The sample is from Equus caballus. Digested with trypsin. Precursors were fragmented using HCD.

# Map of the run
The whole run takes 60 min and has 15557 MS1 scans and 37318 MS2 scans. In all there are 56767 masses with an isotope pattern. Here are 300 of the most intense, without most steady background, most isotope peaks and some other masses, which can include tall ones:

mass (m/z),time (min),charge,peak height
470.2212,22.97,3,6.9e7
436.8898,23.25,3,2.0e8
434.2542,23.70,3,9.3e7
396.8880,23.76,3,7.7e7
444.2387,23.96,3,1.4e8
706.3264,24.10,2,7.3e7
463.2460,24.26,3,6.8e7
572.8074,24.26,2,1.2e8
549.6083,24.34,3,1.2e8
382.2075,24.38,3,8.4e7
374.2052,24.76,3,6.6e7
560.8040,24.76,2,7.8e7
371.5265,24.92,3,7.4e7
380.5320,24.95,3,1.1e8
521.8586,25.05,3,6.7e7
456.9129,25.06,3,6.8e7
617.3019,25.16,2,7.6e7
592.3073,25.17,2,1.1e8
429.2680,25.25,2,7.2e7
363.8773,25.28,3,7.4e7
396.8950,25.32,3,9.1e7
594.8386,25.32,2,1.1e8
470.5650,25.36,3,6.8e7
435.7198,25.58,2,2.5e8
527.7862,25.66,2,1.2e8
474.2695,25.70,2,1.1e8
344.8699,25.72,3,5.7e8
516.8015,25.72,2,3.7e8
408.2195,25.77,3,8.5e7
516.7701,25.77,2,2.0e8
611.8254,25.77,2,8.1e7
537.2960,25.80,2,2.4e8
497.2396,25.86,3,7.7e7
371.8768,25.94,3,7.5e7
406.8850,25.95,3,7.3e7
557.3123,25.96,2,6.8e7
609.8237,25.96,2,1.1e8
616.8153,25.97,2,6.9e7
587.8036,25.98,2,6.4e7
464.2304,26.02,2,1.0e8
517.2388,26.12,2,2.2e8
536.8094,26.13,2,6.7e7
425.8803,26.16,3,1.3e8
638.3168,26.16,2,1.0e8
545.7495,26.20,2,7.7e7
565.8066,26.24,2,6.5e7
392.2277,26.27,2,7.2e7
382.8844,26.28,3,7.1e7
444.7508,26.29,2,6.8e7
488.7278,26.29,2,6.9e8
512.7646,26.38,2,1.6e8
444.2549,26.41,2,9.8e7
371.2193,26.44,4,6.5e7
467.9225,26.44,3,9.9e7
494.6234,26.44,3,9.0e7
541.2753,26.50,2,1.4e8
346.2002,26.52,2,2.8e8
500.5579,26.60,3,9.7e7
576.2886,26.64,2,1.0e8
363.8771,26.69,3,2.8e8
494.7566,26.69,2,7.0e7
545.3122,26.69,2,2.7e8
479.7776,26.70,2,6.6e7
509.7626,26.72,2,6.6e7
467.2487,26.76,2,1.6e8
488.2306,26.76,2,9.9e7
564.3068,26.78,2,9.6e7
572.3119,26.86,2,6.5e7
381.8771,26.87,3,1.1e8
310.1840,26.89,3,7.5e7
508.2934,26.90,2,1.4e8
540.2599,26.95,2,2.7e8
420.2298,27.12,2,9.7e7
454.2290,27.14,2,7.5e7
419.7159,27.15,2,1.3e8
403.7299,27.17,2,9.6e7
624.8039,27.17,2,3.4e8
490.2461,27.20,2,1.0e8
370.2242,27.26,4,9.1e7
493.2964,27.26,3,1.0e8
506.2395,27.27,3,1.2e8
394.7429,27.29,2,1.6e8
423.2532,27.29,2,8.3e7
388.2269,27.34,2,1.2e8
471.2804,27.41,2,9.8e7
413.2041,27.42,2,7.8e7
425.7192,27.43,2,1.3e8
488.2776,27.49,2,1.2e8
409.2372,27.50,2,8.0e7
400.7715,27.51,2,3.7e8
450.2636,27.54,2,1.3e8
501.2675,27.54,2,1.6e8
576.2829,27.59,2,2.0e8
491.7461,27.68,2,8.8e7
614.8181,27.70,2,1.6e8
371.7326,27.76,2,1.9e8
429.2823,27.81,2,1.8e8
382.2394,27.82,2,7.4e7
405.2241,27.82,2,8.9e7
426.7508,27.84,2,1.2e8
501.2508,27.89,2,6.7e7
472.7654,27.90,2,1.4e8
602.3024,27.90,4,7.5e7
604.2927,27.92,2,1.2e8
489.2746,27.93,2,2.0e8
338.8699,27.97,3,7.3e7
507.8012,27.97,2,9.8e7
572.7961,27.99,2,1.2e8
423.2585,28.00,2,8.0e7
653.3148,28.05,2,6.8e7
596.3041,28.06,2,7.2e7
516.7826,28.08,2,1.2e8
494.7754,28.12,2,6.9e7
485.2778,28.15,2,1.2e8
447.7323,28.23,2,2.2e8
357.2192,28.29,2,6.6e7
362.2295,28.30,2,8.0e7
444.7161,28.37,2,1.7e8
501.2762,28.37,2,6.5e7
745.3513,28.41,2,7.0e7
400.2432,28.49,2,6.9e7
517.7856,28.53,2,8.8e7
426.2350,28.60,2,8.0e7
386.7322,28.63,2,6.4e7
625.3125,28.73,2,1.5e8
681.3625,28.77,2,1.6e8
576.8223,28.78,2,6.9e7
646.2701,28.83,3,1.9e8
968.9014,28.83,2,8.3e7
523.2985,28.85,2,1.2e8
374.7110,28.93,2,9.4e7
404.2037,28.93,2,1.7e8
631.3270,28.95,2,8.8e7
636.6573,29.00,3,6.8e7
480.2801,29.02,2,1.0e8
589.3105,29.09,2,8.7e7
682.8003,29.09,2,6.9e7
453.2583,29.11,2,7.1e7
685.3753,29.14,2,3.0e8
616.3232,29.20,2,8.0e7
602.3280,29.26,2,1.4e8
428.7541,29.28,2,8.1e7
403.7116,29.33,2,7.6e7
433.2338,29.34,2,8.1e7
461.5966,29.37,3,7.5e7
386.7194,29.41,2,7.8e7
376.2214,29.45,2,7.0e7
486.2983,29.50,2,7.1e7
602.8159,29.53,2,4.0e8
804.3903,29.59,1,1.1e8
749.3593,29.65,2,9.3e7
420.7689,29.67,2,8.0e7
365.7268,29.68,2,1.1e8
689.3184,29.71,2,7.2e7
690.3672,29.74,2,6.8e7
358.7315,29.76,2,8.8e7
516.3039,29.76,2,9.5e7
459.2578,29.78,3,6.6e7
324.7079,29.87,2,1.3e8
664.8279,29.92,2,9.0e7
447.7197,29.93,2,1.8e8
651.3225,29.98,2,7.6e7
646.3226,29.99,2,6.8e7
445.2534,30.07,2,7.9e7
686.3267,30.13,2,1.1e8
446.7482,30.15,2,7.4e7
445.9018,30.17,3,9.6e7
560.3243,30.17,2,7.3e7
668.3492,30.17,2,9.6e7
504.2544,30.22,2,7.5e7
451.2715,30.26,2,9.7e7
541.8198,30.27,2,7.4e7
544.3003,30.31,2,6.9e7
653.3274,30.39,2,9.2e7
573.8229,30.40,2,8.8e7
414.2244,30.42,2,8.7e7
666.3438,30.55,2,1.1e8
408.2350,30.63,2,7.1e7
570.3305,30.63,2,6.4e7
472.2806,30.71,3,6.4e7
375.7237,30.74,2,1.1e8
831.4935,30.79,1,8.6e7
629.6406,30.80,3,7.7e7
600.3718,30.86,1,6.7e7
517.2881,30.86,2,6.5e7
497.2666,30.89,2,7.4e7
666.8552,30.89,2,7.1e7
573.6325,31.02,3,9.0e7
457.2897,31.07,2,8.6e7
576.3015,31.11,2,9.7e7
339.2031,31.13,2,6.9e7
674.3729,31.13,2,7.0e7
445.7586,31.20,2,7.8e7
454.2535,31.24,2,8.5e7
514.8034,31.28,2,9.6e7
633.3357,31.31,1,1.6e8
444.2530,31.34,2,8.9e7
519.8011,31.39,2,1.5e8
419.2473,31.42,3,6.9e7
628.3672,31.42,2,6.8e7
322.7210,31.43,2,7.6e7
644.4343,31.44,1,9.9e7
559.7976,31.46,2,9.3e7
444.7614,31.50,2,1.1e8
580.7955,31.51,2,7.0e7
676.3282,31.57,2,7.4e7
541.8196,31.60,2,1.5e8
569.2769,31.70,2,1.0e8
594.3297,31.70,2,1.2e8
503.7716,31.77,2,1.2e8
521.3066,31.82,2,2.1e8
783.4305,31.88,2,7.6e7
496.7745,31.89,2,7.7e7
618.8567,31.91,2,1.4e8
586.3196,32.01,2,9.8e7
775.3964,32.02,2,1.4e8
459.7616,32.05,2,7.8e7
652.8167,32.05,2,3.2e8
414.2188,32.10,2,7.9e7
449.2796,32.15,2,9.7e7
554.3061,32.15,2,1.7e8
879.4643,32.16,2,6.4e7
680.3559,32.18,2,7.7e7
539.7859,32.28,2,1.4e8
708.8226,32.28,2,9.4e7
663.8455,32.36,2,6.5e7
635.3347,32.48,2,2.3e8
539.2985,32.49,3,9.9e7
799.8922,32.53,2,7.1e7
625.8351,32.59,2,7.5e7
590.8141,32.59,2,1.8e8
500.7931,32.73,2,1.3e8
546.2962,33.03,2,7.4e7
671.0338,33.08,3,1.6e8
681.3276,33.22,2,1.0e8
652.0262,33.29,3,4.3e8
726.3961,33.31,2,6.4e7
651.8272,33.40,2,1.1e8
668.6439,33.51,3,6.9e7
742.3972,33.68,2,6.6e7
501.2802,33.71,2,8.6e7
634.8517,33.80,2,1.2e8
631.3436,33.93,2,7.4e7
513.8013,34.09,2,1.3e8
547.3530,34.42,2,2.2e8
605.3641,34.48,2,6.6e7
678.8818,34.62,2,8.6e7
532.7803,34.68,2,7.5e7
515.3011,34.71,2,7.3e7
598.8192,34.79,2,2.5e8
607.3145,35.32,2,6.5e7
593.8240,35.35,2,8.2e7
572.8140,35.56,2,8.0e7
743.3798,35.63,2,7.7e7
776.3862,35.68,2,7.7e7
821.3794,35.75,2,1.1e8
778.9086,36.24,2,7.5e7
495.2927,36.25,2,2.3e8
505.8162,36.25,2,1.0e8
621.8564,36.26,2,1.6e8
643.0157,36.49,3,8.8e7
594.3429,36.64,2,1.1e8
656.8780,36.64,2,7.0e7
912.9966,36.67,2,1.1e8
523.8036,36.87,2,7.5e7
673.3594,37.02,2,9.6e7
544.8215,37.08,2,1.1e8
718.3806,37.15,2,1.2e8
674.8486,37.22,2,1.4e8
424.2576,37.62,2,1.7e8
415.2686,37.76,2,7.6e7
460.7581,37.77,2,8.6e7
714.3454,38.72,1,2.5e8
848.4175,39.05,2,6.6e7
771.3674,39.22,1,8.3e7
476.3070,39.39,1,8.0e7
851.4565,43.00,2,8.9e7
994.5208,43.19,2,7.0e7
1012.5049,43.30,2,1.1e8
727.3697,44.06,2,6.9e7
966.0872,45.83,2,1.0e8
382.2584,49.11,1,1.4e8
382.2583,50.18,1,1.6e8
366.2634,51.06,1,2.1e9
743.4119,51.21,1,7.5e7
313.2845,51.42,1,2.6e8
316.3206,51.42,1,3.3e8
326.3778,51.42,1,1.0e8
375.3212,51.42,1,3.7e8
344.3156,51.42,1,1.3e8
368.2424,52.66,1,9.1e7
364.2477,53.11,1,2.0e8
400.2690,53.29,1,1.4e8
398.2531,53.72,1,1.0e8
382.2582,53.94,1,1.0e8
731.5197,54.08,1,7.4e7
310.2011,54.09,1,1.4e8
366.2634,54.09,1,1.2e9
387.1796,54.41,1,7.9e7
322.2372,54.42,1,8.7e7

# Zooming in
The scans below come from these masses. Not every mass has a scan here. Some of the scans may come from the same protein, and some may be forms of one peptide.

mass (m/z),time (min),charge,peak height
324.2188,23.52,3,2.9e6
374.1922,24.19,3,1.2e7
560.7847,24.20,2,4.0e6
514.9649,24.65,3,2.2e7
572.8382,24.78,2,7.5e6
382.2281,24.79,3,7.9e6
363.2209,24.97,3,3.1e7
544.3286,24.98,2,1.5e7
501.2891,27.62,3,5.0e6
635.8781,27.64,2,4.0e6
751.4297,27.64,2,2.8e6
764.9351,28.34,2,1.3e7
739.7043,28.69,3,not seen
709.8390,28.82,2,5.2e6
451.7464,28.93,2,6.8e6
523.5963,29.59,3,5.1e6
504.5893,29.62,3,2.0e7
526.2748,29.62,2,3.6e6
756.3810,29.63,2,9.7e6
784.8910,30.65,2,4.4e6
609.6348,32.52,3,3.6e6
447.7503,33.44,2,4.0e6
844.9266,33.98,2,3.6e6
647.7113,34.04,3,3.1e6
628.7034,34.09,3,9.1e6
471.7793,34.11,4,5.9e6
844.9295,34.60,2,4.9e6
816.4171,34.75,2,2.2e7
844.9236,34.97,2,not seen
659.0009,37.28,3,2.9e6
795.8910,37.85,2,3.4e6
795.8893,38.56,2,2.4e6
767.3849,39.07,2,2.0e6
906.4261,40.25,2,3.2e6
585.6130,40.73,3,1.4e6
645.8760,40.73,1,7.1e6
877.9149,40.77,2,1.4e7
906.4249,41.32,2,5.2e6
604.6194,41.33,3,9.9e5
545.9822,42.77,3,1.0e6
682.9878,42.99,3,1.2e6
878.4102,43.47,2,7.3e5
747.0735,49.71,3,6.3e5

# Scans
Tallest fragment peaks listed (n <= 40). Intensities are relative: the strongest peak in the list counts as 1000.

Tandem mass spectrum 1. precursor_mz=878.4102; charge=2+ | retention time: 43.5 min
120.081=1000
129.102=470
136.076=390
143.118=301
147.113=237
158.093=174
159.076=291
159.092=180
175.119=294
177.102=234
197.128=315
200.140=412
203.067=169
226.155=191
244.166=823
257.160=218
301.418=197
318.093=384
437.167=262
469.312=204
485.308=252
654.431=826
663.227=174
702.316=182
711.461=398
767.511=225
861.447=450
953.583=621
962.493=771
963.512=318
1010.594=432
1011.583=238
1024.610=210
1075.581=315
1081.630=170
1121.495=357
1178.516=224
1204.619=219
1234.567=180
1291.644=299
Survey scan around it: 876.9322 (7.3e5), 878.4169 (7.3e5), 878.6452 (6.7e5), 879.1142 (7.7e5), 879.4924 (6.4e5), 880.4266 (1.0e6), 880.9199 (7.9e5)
Proposed peptide: SN(+0.98)DFSEITGGFDQLPK 98%
Peak identities: Imm-F 120.08; y2 244.17; y9 962.49; y1-H2O 129.10; y8 861.45; b3 318.09; y10 1075.58; y12 1291.64; y4 485.31; y1 147.11; y11 1204.62; y2-H2O 226.16; b6-H2O 663.23; b2 203.07

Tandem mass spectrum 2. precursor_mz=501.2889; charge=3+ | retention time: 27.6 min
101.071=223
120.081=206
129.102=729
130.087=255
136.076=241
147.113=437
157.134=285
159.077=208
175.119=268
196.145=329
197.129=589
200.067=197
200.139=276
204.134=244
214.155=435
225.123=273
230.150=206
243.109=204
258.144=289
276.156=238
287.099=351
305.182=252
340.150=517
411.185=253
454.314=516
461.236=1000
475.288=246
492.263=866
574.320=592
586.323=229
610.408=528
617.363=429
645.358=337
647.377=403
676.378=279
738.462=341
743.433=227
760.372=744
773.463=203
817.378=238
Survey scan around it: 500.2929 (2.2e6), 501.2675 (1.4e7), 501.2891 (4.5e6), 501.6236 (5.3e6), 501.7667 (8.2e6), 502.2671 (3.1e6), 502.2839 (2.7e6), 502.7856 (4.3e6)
Proposed peptide: RVVVVGAGM(+15.99)SGLAAAK 90%
Peak identities: y1-H2O 129.10; b6 610.41; b4 454.31; y1 147.11; y7 617.36; b8 738.46; internal SGL 258.14; y2-H2O 200.14; y1-NH3 130.09; b2-NH3++ 120.08

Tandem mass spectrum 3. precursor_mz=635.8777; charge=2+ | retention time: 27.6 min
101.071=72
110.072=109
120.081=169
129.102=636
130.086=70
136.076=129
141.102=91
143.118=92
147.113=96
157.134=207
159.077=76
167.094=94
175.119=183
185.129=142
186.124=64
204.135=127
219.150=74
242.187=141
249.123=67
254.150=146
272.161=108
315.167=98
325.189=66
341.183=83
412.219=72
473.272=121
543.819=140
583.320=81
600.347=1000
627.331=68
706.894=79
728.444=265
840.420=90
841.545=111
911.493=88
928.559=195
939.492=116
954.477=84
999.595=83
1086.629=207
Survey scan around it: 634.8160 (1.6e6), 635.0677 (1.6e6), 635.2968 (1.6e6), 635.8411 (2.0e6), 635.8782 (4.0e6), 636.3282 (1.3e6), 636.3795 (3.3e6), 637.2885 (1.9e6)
Proposed peptide: unassigned

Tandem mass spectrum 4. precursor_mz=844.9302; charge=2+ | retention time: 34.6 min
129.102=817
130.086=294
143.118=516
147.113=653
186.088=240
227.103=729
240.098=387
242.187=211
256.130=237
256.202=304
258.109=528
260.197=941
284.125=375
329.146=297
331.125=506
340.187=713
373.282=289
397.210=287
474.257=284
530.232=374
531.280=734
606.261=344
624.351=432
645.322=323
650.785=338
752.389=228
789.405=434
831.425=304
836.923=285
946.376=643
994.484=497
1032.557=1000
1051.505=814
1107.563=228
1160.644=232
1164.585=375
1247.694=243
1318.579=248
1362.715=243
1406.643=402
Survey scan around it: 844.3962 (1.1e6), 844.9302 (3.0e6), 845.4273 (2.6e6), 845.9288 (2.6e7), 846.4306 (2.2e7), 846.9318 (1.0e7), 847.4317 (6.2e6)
Proposed peptide: ANPELLGYSVNPTE(+57.02)K 70%
Peak identities: y1-H2O 129.10; y9 1051.51; y4 531.28; internal PEL 340.19; y1 147.11; y8 994.48; y10 1164.59; y5 645.32; y7 831.43; y1-NH3 130.09; b2 186.09; y13++ 752.39

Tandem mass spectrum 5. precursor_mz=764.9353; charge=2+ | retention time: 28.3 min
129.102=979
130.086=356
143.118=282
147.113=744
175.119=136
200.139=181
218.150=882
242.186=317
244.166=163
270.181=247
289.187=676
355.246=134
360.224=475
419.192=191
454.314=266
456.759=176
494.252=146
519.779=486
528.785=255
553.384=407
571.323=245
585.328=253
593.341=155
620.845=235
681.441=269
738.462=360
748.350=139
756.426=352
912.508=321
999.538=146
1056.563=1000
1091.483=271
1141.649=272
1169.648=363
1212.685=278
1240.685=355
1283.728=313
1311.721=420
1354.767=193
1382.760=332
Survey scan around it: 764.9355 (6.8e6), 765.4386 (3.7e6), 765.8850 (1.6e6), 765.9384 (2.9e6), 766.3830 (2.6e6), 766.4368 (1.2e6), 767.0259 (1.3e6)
Proposed peptide: no reliable match

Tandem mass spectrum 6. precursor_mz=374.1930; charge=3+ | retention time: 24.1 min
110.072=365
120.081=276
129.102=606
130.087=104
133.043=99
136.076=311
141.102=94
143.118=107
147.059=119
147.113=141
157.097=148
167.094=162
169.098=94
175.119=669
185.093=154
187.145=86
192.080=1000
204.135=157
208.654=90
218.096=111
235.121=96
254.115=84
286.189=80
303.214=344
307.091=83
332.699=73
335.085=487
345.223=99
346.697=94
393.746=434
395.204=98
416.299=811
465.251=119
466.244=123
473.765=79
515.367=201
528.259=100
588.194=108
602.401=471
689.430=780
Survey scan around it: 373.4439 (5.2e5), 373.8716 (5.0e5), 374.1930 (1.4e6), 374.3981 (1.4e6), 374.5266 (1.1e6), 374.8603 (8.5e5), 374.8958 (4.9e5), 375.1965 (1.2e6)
Proposed peptide: (+43.01)-MC(+57.02)PSSVLKR 85%
Peak identities: y3 416.30; y6 689.43; y1 175.12; b2 335.09; y5 602.40; y7++ 393.75; y2 303.21; y4 515.37; internal PS 185.09; internal PS-CO 157.10; a1 147.06; y8-NH3++ 465.25; b5-H2O 588.19; Imm-C(cam) 133.04; y6++ 345.22; y3++ 208.65; a2 307.09; y2-NH3 286.19; y8++ 473.77

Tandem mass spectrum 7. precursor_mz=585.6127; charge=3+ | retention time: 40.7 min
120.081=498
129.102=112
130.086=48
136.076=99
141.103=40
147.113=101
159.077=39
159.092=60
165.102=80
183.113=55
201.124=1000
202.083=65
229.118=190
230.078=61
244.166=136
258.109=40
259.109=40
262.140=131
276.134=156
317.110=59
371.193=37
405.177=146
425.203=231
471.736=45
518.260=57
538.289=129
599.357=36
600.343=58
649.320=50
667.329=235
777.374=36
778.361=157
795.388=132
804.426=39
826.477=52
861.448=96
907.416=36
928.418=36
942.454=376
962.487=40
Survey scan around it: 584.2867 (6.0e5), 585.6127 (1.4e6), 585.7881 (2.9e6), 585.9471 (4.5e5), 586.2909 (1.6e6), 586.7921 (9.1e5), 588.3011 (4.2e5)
Against scan 1, this peptide measures about 0.99 Da lighter. Recurring here: that scan's y1, y2, y8 and y9. Shifted by that mass: scan 1's b2 to 202.08, b3 to 317.11.
Proposed peptide: SNDFSEITGGFDQLPK 99%
Peak identities: Imm-F 120.08; y2 244.17; y10++ 538.29; y1-H2O 129.10; y1 147.11; y8 861.45; b2 202.08; b3 317.11; y5 600.34; y1-NH3 130.09; y9 962.49; y7 804.43; y14++ 777.37

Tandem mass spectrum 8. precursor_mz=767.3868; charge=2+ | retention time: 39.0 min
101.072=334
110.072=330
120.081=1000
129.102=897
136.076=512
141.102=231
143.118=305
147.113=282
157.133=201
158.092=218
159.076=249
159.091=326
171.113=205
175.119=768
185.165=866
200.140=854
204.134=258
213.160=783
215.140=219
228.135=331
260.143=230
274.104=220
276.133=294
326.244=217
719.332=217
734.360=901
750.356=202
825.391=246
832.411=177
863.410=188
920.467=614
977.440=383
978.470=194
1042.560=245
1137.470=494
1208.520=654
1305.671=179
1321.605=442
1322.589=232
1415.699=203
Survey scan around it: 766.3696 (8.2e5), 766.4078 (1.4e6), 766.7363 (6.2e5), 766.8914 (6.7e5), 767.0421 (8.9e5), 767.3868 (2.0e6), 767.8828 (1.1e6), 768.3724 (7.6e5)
Proposed peptide: VILAC(+57.02)NEPFWER 90%
Peak identities: Imm-F 120.08; y5 734.36; a2 185.17; b2 213.16; y1 175.12; y9 1208.52; y8 1137.47; y10 1321.61; y7 977.44; Imm-W 159.09; y1-NH3 158.09; b3 326.24; y6 863.41

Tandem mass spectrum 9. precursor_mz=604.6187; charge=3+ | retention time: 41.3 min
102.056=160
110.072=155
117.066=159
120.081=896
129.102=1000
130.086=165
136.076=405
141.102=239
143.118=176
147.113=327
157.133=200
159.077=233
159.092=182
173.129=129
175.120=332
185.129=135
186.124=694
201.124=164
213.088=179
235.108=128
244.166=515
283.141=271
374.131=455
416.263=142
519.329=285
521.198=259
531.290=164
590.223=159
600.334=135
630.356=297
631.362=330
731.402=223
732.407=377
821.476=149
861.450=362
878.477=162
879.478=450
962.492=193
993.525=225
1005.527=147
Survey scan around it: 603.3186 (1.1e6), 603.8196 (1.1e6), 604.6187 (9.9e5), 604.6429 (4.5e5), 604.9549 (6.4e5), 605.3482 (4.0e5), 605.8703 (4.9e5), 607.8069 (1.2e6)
Proposed peptide: (+57.02)-SNDFSEITGGFDQLPK 35%
Peak identities: y1-H2O 129.10; Imm-F 120.08; y2 244.17; b3 374.13; y8 861.45; y1 147.11; b4 521.20; y9 962.49; y1-NH3 130.09; Imm-E 102.06; b5-H2O 590.22; a1 117.07; y5 600.33

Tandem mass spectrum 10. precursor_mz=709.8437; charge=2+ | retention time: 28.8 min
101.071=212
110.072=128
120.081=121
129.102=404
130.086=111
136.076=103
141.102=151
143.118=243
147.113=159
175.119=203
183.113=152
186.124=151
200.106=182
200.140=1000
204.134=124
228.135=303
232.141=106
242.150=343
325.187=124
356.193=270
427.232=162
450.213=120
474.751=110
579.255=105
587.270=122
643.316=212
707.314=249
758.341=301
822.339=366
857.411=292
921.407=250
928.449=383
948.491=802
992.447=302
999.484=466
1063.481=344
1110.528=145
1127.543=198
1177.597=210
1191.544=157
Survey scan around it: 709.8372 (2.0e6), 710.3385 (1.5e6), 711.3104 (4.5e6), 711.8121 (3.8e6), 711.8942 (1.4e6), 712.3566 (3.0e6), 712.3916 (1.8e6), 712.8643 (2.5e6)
Proposed peptide: NIQAAVDQEAM(+15.99)GR 90%
Peak identities: a2 200.14; y10-CH4SO 999.48; y9-CH4SO 928.45; y7 822.34; y10 1063.48; internal IQ 242.15; b2 228.14; y9 992.45; y7-CH4SO 758.34; y8-CH4SO 857.41; b3 356.19; y8 921.41; y6 707.31; y6-CH4SO 643.32; Imm-Q 101.07; y1 175.12; y11-CH4SO 1127.54; b4 427.23; y11 1191.54; y11-H2O++ 587.27; y4 450.21; y2 232.14; y5 579.26

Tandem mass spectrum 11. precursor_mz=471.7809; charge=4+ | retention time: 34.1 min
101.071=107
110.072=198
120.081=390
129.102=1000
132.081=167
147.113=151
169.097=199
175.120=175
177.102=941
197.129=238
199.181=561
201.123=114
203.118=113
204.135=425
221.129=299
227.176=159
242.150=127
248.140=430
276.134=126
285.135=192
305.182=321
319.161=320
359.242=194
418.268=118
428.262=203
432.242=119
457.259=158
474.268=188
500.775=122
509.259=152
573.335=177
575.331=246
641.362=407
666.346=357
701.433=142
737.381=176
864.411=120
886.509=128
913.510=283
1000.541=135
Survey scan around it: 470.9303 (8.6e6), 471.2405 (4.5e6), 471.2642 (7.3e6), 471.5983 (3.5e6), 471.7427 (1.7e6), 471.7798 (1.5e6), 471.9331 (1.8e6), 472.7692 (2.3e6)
Proposed peptide: LITFKPALSPDKVDALR 99%
Peak identities: a2 199.18; y12++ 641.36; Imm-F 120.08; y8 913.51; y3 359.24; y4 474.27; y5 573.34; y1 175.12; b2 227.18; y8++ 457.26; y6 701.43; y9 1000.54; y9++ 500.78

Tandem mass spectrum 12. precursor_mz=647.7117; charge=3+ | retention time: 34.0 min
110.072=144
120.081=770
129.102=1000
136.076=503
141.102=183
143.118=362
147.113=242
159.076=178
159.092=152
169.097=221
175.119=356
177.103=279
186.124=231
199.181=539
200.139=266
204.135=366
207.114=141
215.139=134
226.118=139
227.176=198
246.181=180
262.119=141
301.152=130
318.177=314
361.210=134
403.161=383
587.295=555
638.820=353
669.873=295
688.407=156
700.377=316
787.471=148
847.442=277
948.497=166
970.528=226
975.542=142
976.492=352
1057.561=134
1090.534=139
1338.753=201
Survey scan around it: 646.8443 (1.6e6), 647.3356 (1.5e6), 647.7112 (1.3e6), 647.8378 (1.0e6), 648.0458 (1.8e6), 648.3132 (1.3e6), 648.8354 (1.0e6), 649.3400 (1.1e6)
Proposed peptide: LITFKPALSPD(+57.02)KVDALR 15% or LITFKPALSPDKVD(+57.02)ALR 15% or LITFKPALSPDK(+57.02)VDALR 5%
The peaks do not settle the modification site.
Peak identities under the best match: Imm-F 120.08; a2 199.18; y1 175.12; y12++ 669.87; y8 970.53; y12 1338.75; b2 227.18; y9 1057.56

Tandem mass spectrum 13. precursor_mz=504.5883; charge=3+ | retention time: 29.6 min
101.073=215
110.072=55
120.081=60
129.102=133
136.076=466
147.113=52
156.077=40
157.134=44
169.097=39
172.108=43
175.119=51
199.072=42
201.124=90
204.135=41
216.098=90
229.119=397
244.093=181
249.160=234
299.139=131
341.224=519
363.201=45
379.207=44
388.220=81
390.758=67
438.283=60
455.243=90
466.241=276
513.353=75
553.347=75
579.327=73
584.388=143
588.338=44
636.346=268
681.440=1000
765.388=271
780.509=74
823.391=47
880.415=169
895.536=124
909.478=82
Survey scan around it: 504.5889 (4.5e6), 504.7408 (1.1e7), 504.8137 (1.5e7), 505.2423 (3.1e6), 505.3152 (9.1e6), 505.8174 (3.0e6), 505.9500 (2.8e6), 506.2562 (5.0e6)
Proposed peptide: YIYYPSHSLPSGK 99%
Peak identities: Imm-Y 136.08; a2 249.16; y1-H2O 129.10; y9++ 455.24; y9 909.48; y4 388.22; Imm-H 110.07; y1 147.11; y7++ 363.20; y6 588.34; y2 204.14

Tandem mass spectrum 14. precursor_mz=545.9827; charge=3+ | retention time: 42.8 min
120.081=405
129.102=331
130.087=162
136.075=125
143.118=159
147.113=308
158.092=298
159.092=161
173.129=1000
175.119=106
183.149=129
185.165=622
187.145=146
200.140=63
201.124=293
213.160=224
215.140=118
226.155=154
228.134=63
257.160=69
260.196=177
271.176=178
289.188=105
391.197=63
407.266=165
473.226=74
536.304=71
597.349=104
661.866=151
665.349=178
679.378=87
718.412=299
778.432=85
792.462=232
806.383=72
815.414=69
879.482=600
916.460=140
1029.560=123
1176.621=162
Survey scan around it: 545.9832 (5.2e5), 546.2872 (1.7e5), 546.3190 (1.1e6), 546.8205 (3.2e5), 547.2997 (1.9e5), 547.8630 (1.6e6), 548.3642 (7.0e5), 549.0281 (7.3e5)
Proposed peptide: SLLESLRTDTIFLK 90%
Peak identities: a2 173.13; Imm-F 120.08; y1-H2O 129.10; y1 147.11; y12++ 718.41; b2 201.12; y2 260.20; y3 407.27; y1-NH3 130.09; y11++ 661.87; y10++ 597.35

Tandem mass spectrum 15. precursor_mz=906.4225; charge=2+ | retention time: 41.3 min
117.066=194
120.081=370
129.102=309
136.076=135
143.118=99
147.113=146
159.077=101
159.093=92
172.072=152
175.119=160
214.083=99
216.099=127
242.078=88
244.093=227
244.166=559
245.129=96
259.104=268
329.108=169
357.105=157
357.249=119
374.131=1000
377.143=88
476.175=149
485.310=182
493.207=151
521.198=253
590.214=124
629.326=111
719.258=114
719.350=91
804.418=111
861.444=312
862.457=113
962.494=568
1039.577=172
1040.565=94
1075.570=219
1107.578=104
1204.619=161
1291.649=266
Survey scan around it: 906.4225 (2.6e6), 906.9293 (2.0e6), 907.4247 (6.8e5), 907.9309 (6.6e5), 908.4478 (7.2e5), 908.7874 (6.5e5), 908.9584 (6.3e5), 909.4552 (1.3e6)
Compared with scan 7, this peptide measures about 57.01 Da heavier. The peaks in common include scan 7's y1, y2, y7, y8 and y9. Moved by the same mass: that scan's b2 to 259.10, b3 to 374.13.
Proposed peptide: (+57.02)-SNDFSEITGGFDQLPK 65%
Peak identities: b3 374.13; y9 962.49; y2 244.17; Imm-F 120.08; y8 861.44; y1-H2O 129.10; b2 259.10; y12 1291.65; b4 521.20; internal DQ 244.09; y10 1075.57; a1 117.07; y4 485.31; y11 1204.62; b3-NH3 357.11; a4 493.21; y1 147.11; internal TGG 216.10; b5-H2O 590.21; y3 357.25; b6-H2O 719.26; y7 804.42; internal TG 159.08; b2-NH3 242.08; internal NDF 377.14

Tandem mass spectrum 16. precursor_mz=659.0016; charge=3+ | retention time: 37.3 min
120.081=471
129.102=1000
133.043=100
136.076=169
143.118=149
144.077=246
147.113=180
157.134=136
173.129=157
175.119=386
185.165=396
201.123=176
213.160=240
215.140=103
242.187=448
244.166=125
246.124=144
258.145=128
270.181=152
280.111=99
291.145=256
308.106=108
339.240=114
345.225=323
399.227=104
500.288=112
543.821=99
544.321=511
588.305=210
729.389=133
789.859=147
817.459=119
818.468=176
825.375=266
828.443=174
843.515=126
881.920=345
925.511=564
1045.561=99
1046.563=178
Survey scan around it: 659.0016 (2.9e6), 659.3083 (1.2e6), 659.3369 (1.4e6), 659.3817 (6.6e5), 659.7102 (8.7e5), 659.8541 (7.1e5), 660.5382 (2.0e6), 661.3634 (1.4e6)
Proposed peptide: VILAC(+57.02)NEPFWERDGIR 90%
Peak identities: Imm-F 120.08; a2 185.17; y1 175.12; y14++ 881.92; y3 345.23; y13++ 825.38; b2 213.16; y9++ 588.31; y12++ 789.86; Imm-C(cam) 133.04

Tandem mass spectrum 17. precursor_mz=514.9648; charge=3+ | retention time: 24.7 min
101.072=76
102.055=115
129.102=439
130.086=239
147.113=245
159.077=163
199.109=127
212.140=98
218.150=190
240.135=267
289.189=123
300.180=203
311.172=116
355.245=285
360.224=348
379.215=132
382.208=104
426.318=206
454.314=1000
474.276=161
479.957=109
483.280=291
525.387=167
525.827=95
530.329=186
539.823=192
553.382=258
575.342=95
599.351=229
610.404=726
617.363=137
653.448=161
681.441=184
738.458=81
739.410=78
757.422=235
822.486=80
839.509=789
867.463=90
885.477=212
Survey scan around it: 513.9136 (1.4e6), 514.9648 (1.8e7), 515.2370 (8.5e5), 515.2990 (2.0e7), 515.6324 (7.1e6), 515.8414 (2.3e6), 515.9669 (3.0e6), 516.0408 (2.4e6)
Proposed peptide: no confident match

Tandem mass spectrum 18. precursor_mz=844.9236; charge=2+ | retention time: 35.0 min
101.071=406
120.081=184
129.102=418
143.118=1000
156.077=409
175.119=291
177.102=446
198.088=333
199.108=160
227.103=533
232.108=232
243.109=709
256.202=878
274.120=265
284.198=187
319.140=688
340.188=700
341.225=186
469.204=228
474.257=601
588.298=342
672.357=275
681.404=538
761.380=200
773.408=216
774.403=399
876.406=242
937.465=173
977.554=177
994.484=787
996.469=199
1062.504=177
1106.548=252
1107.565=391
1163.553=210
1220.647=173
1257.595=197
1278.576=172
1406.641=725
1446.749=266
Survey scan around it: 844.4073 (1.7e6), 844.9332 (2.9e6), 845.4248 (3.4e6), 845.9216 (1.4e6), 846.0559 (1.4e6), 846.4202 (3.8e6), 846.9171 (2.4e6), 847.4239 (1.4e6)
Proposed peptide: (+57.02)-ANPELLGYSVNPTEK 60%
Peak identities: y9 994.48; b2 243.11; internal PEL 340.19; y4 474.26; y1-H2O 129.10; a1 101.07; y7 774.40; y10 1107.57; y5 588.30; y13 1446.75; b4 469.20; internal LLG 284.20; y8 937.47; y11 1220.65

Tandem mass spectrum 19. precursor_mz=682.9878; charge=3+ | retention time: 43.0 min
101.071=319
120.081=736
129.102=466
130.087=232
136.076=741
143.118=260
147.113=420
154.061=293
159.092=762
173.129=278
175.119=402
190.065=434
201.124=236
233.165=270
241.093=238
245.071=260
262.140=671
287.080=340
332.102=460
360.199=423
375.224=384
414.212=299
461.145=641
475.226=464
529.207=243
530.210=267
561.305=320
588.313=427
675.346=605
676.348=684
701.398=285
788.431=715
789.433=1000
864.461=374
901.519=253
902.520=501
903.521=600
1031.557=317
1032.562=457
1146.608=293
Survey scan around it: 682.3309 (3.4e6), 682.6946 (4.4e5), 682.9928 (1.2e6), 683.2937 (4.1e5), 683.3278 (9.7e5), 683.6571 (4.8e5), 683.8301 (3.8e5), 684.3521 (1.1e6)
Proposed peptide: FIQYDDNTWYLIN(+0.98)GQR 90%
Peak identities: Imm-W 159.09; Imm-Y 136.08; Imm-F 120.08; y4 475.23; y5 588.31; y3 360.20; y1 175.12; y7 864.46; Imm-Q 101.07; y6 701.40; a2 233.17

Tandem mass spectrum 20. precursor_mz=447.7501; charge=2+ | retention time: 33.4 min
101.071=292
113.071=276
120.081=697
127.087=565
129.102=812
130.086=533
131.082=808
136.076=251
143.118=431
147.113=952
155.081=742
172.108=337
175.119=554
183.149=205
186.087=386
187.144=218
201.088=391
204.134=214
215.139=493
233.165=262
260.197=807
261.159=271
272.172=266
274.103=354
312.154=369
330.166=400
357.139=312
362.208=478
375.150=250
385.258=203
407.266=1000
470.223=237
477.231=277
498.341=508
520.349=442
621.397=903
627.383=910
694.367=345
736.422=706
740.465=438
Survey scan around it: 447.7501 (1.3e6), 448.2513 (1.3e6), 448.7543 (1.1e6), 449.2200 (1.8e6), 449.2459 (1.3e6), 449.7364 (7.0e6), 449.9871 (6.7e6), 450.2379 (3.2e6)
Against scan 14, the neutral mass is about 741.44 Da lighter. The peaks in common include scan 14's y1, y2 and y3.
Proposed peptide: (+57.02)-TDTIFLK 85%
Peak identities: y3 407.27; y1 147.11; y5 621.40; y1-H2O 129.10; a1 131.08; y2 260.20; y6 736.42; Imm-F 120.08; y1-NH3 130.09; internal TI 215.14; internal TIF 362.21; y4 520.35; internal DTI 330.17; internal DTI-H2O 312.15; b2 274.10; b3-H2O 357.14; internal DTIF 477.23; internal IF 261.16; internal IF-CO 233.17; b3 375.15; b4-H2O 470.22; internal TI-CO 187.14

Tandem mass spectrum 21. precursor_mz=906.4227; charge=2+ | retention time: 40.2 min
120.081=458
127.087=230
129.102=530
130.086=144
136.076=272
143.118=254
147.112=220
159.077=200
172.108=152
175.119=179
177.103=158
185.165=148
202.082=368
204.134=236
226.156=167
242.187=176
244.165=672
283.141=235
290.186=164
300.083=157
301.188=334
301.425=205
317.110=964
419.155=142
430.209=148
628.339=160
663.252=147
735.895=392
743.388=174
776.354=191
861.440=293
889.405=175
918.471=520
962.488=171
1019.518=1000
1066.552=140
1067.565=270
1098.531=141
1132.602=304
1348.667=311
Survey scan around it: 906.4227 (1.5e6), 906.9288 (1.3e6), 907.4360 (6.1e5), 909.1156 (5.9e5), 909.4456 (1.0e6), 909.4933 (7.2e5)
Relative to scan 7, this peptide measures about 57.01 Da heavier. Shared peaks include that scan's b2, b3, y1 and y2. Shifted by that mass: scan 7's y7 to 861.44, y8 to 918.47, y9 to 1019.52.
Proposed peptide: SNDFSEITGGFD(+57.02)QLPK 70%
Peak identities: y9 1019.52; b3 317.11; y2 244.17; y1-H2O 129.10; y8 918.47; Imm-F 120.08; b2 202.08; y12 1348.67; y10 1132.60; y7 861.44; y1 147.11; internal TG 159.08; y2-H2O 226.16; b3-NH3 300.08; y1-NH3 130.09

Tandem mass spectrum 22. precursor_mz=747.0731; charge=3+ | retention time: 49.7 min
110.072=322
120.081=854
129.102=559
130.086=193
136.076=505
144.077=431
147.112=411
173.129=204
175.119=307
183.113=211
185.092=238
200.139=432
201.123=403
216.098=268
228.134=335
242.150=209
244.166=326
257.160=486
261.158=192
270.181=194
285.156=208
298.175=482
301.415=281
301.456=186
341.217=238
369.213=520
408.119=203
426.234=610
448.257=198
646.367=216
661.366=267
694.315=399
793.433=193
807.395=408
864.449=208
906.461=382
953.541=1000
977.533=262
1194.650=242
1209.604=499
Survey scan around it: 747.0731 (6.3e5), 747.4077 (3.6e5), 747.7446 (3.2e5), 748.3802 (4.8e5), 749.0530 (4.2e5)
Proposed peptide: HDQVVDIVLEDLAAVHQIPK 90%
Peak identities: y1-H2O 129.10; y1 147.11; b7 807.40; b6 694.32; b8 906.46; y2 244.17; Imm-H 110.07; y1-NH3 130.09

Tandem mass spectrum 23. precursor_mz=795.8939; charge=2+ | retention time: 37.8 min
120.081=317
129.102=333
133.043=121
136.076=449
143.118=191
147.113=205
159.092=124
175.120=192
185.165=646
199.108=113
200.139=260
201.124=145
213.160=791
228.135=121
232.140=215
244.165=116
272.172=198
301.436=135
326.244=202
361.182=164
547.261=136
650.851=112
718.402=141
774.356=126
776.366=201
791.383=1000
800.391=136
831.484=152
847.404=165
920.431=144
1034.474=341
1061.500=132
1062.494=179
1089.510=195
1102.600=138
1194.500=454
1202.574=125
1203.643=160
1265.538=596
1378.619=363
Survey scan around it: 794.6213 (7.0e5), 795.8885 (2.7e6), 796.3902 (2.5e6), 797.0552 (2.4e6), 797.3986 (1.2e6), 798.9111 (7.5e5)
Against scan 8, this peptide measures about 57.01 Da heavier. The peaks in common include scan 8's b2, b3 and y1. Moved by the same mass: scan 8's y5 to 791.38, y6 to 920.43, y7 to 1034.47, y8 to 1194.50, y9 to 1265.54.
Proposed peptide: VILAC(+57.02)NEPFWE(+57.02)R 70%
Peak identities: y5 791.38; b2 213.16; a2 185.17; y9 1265.54; y8 1194.50; y10 1378.62; y7 1034.47; Imm-F 120.08; b3 326.24; y1 175.12; y2 361.18; y6 920.43; y3 547.26; b7 800.39; y5-NH3 774.36; Imm-W 159.09; Imm-C(cam) 133.04

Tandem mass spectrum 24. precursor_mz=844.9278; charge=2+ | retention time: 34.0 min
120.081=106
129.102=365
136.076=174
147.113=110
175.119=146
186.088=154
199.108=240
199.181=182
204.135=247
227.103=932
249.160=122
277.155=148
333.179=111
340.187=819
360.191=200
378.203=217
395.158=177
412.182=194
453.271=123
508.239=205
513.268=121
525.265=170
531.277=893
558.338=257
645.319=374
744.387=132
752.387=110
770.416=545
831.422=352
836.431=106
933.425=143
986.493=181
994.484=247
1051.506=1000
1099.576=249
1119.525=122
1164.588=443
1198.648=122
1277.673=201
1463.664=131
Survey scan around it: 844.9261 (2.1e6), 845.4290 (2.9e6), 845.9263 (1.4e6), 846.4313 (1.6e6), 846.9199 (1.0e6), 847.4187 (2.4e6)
Proposed peptide: ANPELLGYSVNPTE(+57.02)K 75%
Peak identities: y9 1051.51; internal PE 227.10; y4 531.28; internal PEL 340.19; y10 1164.59; y5 645.32; y1-H2O 129.10; y7 831.42; y8 994.48; internal PT 199.11; b5-NH3 508.24; y11 1277.67; b4 412.18; b4-NH3 395.16; Imm-Y 136.08; b5 525.27; b2 186.09; y6 744.39; internal PELL 453.27; y4-H2O 513.27; y2 333.18; y13++ 752.39; y1 147.11

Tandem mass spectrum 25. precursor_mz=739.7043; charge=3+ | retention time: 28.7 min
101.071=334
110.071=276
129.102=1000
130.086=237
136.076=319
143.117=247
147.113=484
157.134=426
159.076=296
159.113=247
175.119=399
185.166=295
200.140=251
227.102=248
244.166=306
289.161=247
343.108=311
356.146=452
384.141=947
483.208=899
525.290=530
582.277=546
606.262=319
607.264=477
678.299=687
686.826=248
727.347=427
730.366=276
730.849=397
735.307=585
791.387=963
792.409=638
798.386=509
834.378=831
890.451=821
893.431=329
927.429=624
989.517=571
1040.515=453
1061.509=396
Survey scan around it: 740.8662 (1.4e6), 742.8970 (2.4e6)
Proposed peptide: (+57.02)-ALQDAGHQVTVLEASDHVGGR 30%
Peak identities: y9 927.43; y5 525.29; y8 798.39; y10 1040.52; y7 727.35; y1 175.12; b10-NH3 1061.51; a1 101.07; Imm-H 110.07; y3 289.16

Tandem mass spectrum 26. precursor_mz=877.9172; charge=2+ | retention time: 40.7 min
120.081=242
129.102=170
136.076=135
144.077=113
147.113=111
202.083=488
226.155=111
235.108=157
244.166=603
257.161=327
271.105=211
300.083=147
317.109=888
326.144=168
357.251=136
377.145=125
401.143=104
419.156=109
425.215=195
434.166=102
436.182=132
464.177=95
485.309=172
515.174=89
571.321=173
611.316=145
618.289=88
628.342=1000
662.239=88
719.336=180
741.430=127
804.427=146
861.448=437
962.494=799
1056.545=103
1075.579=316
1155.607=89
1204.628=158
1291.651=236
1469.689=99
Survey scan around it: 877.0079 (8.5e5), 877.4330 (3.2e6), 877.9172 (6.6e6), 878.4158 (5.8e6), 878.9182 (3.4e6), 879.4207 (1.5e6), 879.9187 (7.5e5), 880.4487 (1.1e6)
Same neutral mass as scan 7, at another charge and at about the same time. Recurring here: scan 7's b2, b3, y1, y2, y7, y8 and y9.
Proposed peptide: SNDFSEITGGFDQLPK 99%
Peak identities: b3 317.11; y9 962.49; y2 244.17; b2 202.08; y8 861.45; y10 1075.58; Imm-F 120.08; y12 1291.65; y4 485.31; y1-H2O 129.10; y11 1204.63; internal FS 235.11; b3-NH3 300.08; y7 804.43; y3 357.25; a4 436.18; internal NDF 377.15; y1 147.11; y2-H2O 226.16; b4 464.18; b6-H2O 662.24

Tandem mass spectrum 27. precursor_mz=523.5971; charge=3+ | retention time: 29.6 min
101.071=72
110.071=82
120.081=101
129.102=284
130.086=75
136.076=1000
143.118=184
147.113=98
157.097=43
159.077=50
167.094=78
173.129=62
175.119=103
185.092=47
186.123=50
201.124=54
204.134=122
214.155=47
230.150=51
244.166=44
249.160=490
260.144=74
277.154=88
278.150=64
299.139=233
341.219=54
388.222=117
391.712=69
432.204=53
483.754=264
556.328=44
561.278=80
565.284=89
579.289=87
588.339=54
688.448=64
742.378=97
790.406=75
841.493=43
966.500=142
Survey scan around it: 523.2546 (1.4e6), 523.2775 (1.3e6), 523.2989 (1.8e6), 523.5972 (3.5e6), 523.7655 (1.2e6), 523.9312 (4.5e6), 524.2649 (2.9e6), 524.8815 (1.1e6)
Against scan 13, the neutral mass is about 57.03 Da heavier. The peaks in common include that scan's y1, y2, y4 and y6. Shifted by that mass, divided by the ion's charge: scan 13's y7++ to 391.71, y9 to 966.50, y9++ to 483.75.
Proposed peptide: YIYYPSH(+57.02)SLPSGK 90%
Peak identities: Imm-Y 136.08; a2 249.16; y1-H2O 129.10; y9++ 483.75; y9 966.50; y2 204.13; y4 388.22; y1 147.11; y10++ 565.28; b2 277.15; internal PSH(+57.02)SL 579.29; Imm-H 110.07; y1-NH3 130.09; y7++ 391.71; internal SL-CO 173.13; internal SL 201.12; y6 588.34; y2-H2O 186.12; internal PS 185.09; internal PS-CO 157.10

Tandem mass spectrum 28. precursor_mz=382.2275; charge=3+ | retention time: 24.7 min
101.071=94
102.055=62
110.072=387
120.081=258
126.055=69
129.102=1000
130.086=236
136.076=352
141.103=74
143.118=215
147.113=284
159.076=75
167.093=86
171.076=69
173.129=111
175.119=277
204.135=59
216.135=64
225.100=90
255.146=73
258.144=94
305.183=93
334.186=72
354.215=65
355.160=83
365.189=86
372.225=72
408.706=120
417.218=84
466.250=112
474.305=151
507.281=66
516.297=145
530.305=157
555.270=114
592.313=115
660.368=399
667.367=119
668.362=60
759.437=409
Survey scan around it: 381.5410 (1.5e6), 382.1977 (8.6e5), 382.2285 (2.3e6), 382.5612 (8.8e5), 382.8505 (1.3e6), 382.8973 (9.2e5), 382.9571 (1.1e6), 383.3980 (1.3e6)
Proposed peptide: LGSKVE(+57.02)TVVR 90%
Peak identities: y6 759.44; y5 660.37; y1 175.12; a2 143.12; y4 474.31; y9++ 516.30; b3 258.14; internal GSKV 372.23

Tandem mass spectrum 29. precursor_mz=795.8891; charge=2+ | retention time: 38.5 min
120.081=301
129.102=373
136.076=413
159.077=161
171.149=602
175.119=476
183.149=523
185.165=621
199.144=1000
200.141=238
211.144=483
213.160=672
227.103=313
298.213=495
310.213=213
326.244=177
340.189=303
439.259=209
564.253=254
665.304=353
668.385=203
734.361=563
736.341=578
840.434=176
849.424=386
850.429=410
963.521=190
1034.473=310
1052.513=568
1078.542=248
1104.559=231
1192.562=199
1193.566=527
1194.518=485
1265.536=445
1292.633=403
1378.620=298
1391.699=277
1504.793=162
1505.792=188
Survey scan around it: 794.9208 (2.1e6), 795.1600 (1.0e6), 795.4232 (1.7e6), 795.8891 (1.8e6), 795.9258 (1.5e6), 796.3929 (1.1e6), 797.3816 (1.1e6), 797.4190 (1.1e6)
Compared with scan 8, the neutral mass is about 57.00 Da heavier. Recurring here: scan 8's b2, b3, y1 and y5. Moved by the same mass: scan 8's y9 to 1265.54, y10 to 1378.62.
Proposed peptide: VILAC(+57.02)NE(+57.02)PFWER 75%
Peak identities: b2 213.16; a2 185.17; y5 734.36; internal ILA 298.21; y1 175.12; y9 1265.54; y7 1034.47; Imm-F 120.08; y10 1378.62; b3 326.24

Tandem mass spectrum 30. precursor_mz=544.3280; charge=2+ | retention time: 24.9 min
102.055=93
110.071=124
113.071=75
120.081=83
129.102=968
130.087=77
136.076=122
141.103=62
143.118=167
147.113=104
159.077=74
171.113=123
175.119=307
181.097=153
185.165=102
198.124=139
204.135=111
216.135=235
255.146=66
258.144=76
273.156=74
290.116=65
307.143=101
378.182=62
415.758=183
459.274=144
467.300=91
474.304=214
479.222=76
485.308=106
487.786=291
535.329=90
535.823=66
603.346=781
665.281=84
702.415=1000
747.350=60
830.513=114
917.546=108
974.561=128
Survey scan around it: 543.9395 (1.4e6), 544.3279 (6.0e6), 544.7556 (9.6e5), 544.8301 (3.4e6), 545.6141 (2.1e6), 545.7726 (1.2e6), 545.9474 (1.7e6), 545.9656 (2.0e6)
Compared with scan 28, this peptide measures about 57.02 Da lighter. Recurring here: scan 28's b3, y1 and y4. Shifted by that mass, divided by the ion's charge: that scan's y5 to 603.35, y6 to 702.42, y9++ to 487.79.
Proposed peptide: LGSKVETVVR 99%
Peak identities: y6 702.42; y5 603.35; y1 175.12; y9++ 487.79; internal SK 216.14; y4 474.30; y7++ 415.76; a2 143.12; y8++ 459.27; internal SK-H2O 198.12; y9 974.56; b2 171.11; y7 830.51; y8 917.55; b5 485.31; Imm-E 102.06; b5-H2O 467.30; b3 258.14; internal GSK 273.16; internal GSK-H2O 255.15

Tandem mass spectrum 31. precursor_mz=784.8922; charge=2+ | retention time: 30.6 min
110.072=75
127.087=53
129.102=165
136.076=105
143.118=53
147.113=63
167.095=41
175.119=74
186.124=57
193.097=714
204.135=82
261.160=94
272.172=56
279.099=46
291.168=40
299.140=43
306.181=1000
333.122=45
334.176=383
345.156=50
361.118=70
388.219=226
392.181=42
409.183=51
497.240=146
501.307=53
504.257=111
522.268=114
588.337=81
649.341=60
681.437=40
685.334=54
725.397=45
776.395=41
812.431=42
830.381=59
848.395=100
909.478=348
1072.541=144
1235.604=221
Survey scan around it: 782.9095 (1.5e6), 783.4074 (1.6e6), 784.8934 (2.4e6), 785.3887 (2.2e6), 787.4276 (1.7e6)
The same neutral mass as scan 27, at another charge. A modification may sit on another residue here, which would move the fragments between the two sites. Recurring here: scan 27's y1, y2, y4 and y6.
Proposed peptide: (+57.02)-YIYYPSHSLPSGK 70%
Peak identities: a2 306.18; a1 193.10; b2 334.18; y9 909.48; y4 388.22; y11 1235.60; y1-H2O 129.10; b3 497.24; y10 1072.54; internal PSHSL 522.27; Imm-Y 136.08; y2 204.14; y6 588.34; Imm-H 110.07; y1 147.11; y2-H2O 186.12; y5 501.31; internal PSHS 409.18; y7 725.40; y8 812.43; y3 291.17

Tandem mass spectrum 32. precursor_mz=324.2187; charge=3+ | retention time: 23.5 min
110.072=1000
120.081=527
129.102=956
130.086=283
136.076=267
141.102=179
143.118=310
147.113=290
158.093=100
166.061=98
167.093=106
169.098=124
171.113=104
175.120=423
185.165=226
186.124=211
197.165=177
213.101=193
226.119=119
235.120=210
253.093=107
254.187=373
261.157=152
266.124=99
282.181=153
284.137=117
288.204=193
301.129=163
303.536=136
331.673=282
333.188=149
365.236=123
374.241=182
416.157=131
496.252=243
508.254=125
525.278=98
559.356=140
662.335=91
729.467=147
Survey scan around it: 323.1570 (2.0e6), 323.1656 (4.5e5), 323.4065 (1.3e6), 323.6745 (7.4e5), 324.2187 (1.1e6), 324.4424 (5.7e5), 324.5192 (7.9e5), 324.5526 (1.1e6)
Proposed peptide: KLGLK(+57.02)LNK 90%
Peak identities: y1-H2O 129.10; y1 147.11; y1-NH3 130.09; y3 374.24; b3-H2O++ 141.10; b3-NH3 282.18; y2 261.16; y6 729.47; y4 559.36; y6++ 365.24

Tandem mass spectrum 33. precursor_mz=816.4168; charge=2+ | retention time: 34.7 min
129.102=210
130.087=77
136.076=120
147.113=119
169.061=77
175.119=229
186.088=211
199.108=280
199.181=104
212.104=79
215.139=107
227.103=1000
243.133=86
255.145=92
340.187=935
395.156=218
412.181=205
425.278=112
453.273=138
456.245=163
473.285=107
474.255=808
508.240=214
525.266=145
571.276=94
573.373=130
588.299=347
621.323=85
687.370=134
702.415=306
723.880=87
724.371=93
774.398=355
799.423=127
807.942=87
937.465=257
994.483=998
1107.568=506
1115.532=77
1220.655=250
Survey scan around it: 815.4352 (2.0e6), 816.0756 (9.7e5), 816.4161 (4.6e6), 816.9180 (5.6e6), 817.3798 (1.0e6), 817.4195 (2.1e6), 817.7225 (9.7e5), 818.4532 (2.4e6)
Proposed peptide: ANPELLGYSVNPTEK 99%
Peak identities: internal PE 227.10; y9 994.48; internal PEL 340.19; y4 474.26; y10 1107.57; y7 774.40; y5 588.30; internal PT 199.11; y8 937.47; y11 1220.66; b4-NH3 395.16; b5-NH3 508.24; b2 186.09; y1-H2O 129.10; b4 412.18; y4-H2O 456.25; b5 525.27; internal PELL 453.27; y6 687.37; Imm-Y 136.08; y1 147.11; internal EL-CO 215.14; y5-NH3 571.28; a3 255.15; y13++ 723.88; internal EL 243.13; b6-NH3 621.32; internal NP 212.10; y1-NH3 130.09; b2-NH3 169.06

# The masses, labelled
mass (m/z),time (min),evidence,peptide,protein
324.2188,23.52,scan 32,KLGLK(+57.02)LNK,Amine oxidase (F7CWC8)
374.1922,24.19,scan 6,(+43.01)-MC(+57.02)PSSVLKR,Amine oxidase (F7CWC8)
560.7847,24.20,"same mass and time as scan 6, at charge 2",(+43.01)-MC(+57.02)PSSVLKR,Amine oxidase (F7CWC8)
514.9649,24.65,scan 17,unknown,-
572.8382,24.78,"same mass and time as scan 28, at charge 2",LGSKVE(+57.02)TVVR,Amine oxidase (F7CWC8)
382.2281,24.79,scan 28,LGSKVE(+57.02)TVVR,Amine oxidase (F7CWC8)
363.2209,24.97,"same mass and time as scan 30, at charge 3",LGSKVETVVR,Amine oxidase (F7CWC8)
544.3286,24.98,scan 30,LGSKVETVVR,Amine oxidase (F7CWC8)
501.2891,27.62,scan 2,RVVVVGAGM(+15.99)SGLAAAK,Amine oxidase (F7CWC8)
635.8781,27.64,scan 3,unknown,-
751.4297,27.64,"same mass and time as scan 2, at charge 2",RVVVVGAGM(+15.99)SGLAAAK,Amine oxidase (F7CWC8)
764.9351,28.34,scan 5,unknown,-
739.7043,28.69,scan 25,(+57.02)-ALQDAGHQVTVLEASDHVGGR (only a guess),"Amine oxidase (F7CWC8), if the peptide is right"
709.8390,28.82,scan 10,NIQAAVDQEAM(+15.99)GR,Amine oxidase (F7CWC8)
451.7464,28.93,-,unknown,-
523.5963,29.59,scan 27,YIYYPSH(+57.02)SLPSGK,Amine oxidase (F7CWC8)
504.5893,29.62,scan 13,YIYYPSHSLPSGK,Amine oxidase (F7CWC8)
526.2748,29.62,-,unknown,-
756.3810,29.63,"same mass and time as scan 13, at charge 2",YIYYPSHSLPSGK,Amine oxidase (F7CWC8)
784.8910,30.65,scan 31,(+57.02)-YIYYPSHSLPSGK (uncertain),"Amine oxidase (F7CWC8), if the peptide is right"
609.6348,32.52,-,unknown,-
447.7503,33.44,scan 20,(+57.02)-TDTIFLK,Amine oxidase (F7CWC8)
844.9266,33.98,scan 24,ANPELLGYSVNPTE(+57.02)K (uncertain),"Amine oxidase (F7CWC8), if the peptide is right"
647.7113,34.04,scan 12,LITFKPALSPD(+57.02)KVDALR (only a guess),"Amine oxidase (F7CWC8), if the peptide is right"
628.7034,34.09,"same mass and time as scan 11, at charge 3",LITFKPALSPDKVDALR,Amine oxidase (F7CWC8)
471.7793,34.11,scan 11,LITFKPALSPDKVDALR,Amine oxidase (F7CWC8)
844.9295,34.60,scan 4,ANPELLGYSVNPTE(+57.02)K (uncertain),"Amine oxidase (F7CWC8), if the peptide is right"
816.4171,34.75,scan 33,ANPELLGYSVNPTEK,Amine oxidase (F7CWC8)
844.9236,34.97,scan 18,(+57.02)-ANPELLGYSVNPTEK (uncertain),"Amine oxidase (F7CWC8), if the peptide is right"
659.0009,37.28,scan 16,VILAC(+57.02)NEPFWERDGIR,Amine oxidase (F7CWC8)
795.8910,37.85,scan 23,VILAC(+57.02)NEPFWE(+57.02)R (uncertain),"Amine oxidase (F7CWC8), if the peptide is right"
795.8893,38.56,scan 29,VILAC(+57.02)NE(+57.02)PFWER (uncertain),"Amine oxidase (F7CWC8), if the peptide is right"
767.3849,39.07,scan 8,VILAC(+57.02)NEPFWER,Amine oxidase (F7CWC8)
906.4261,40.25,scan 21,SNDFSEITGGFD(+57.02)QLPK (uncertain),"Amine oxidase (F7CWC8), if the peptide is right"
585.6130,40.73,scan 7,SNDFSEITGGFDQLPK,Amine oxidase (F7CWC8)
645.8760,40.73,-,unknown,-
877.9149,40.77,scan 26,SNDFSEITGGFDQLPK,Amine oxidase (F7CWC8)
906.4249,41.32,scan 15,(+57.02)-SNDFSEITGGFDQLPK (uncertain),"Amine oxidase (F7CWC8), if the peptide is right"
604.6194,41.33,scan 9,(+57.02)-SNDFSEITGGFDQLPK (only a guess),"Amine oxidase (F7CWC8), if the peptide is right"
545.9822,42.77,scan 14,SLLESLRTDTIFLK,Amine oxidase (F7CWC8)
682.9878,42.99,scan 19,FIQYDDNTWYLIN(+0.98)GQR,Amine oxidase (F7CWC8)
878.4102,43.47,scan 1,SN(+0.98)DFSEITGGFDQLPK,Amine oxidase (F7CWC8)
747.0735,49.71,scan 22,HDQVVDIVLEDLAAVHQIPK,Amine oxidase (F7CWC8)

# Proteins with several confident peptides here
- Scans 1, 2, 6, 7, 8, 10, 11, 13, 14, 16, 19, 20, 22, 26, 27, 28, 30, 32 and 33: 15 peptides of Amine oxidase (LOC100147151, F7CWC8). These scans cover residues 59-74, 128-151, 159-173, 240-269, 282-291, 328-344, 354-369, 381-393, 414-433, 439-447 and 507-519 of its 530 residues. Scans 4, 9, 12, 15, 18, 21, 23, 24, 25, 29 and 31 may belong here too.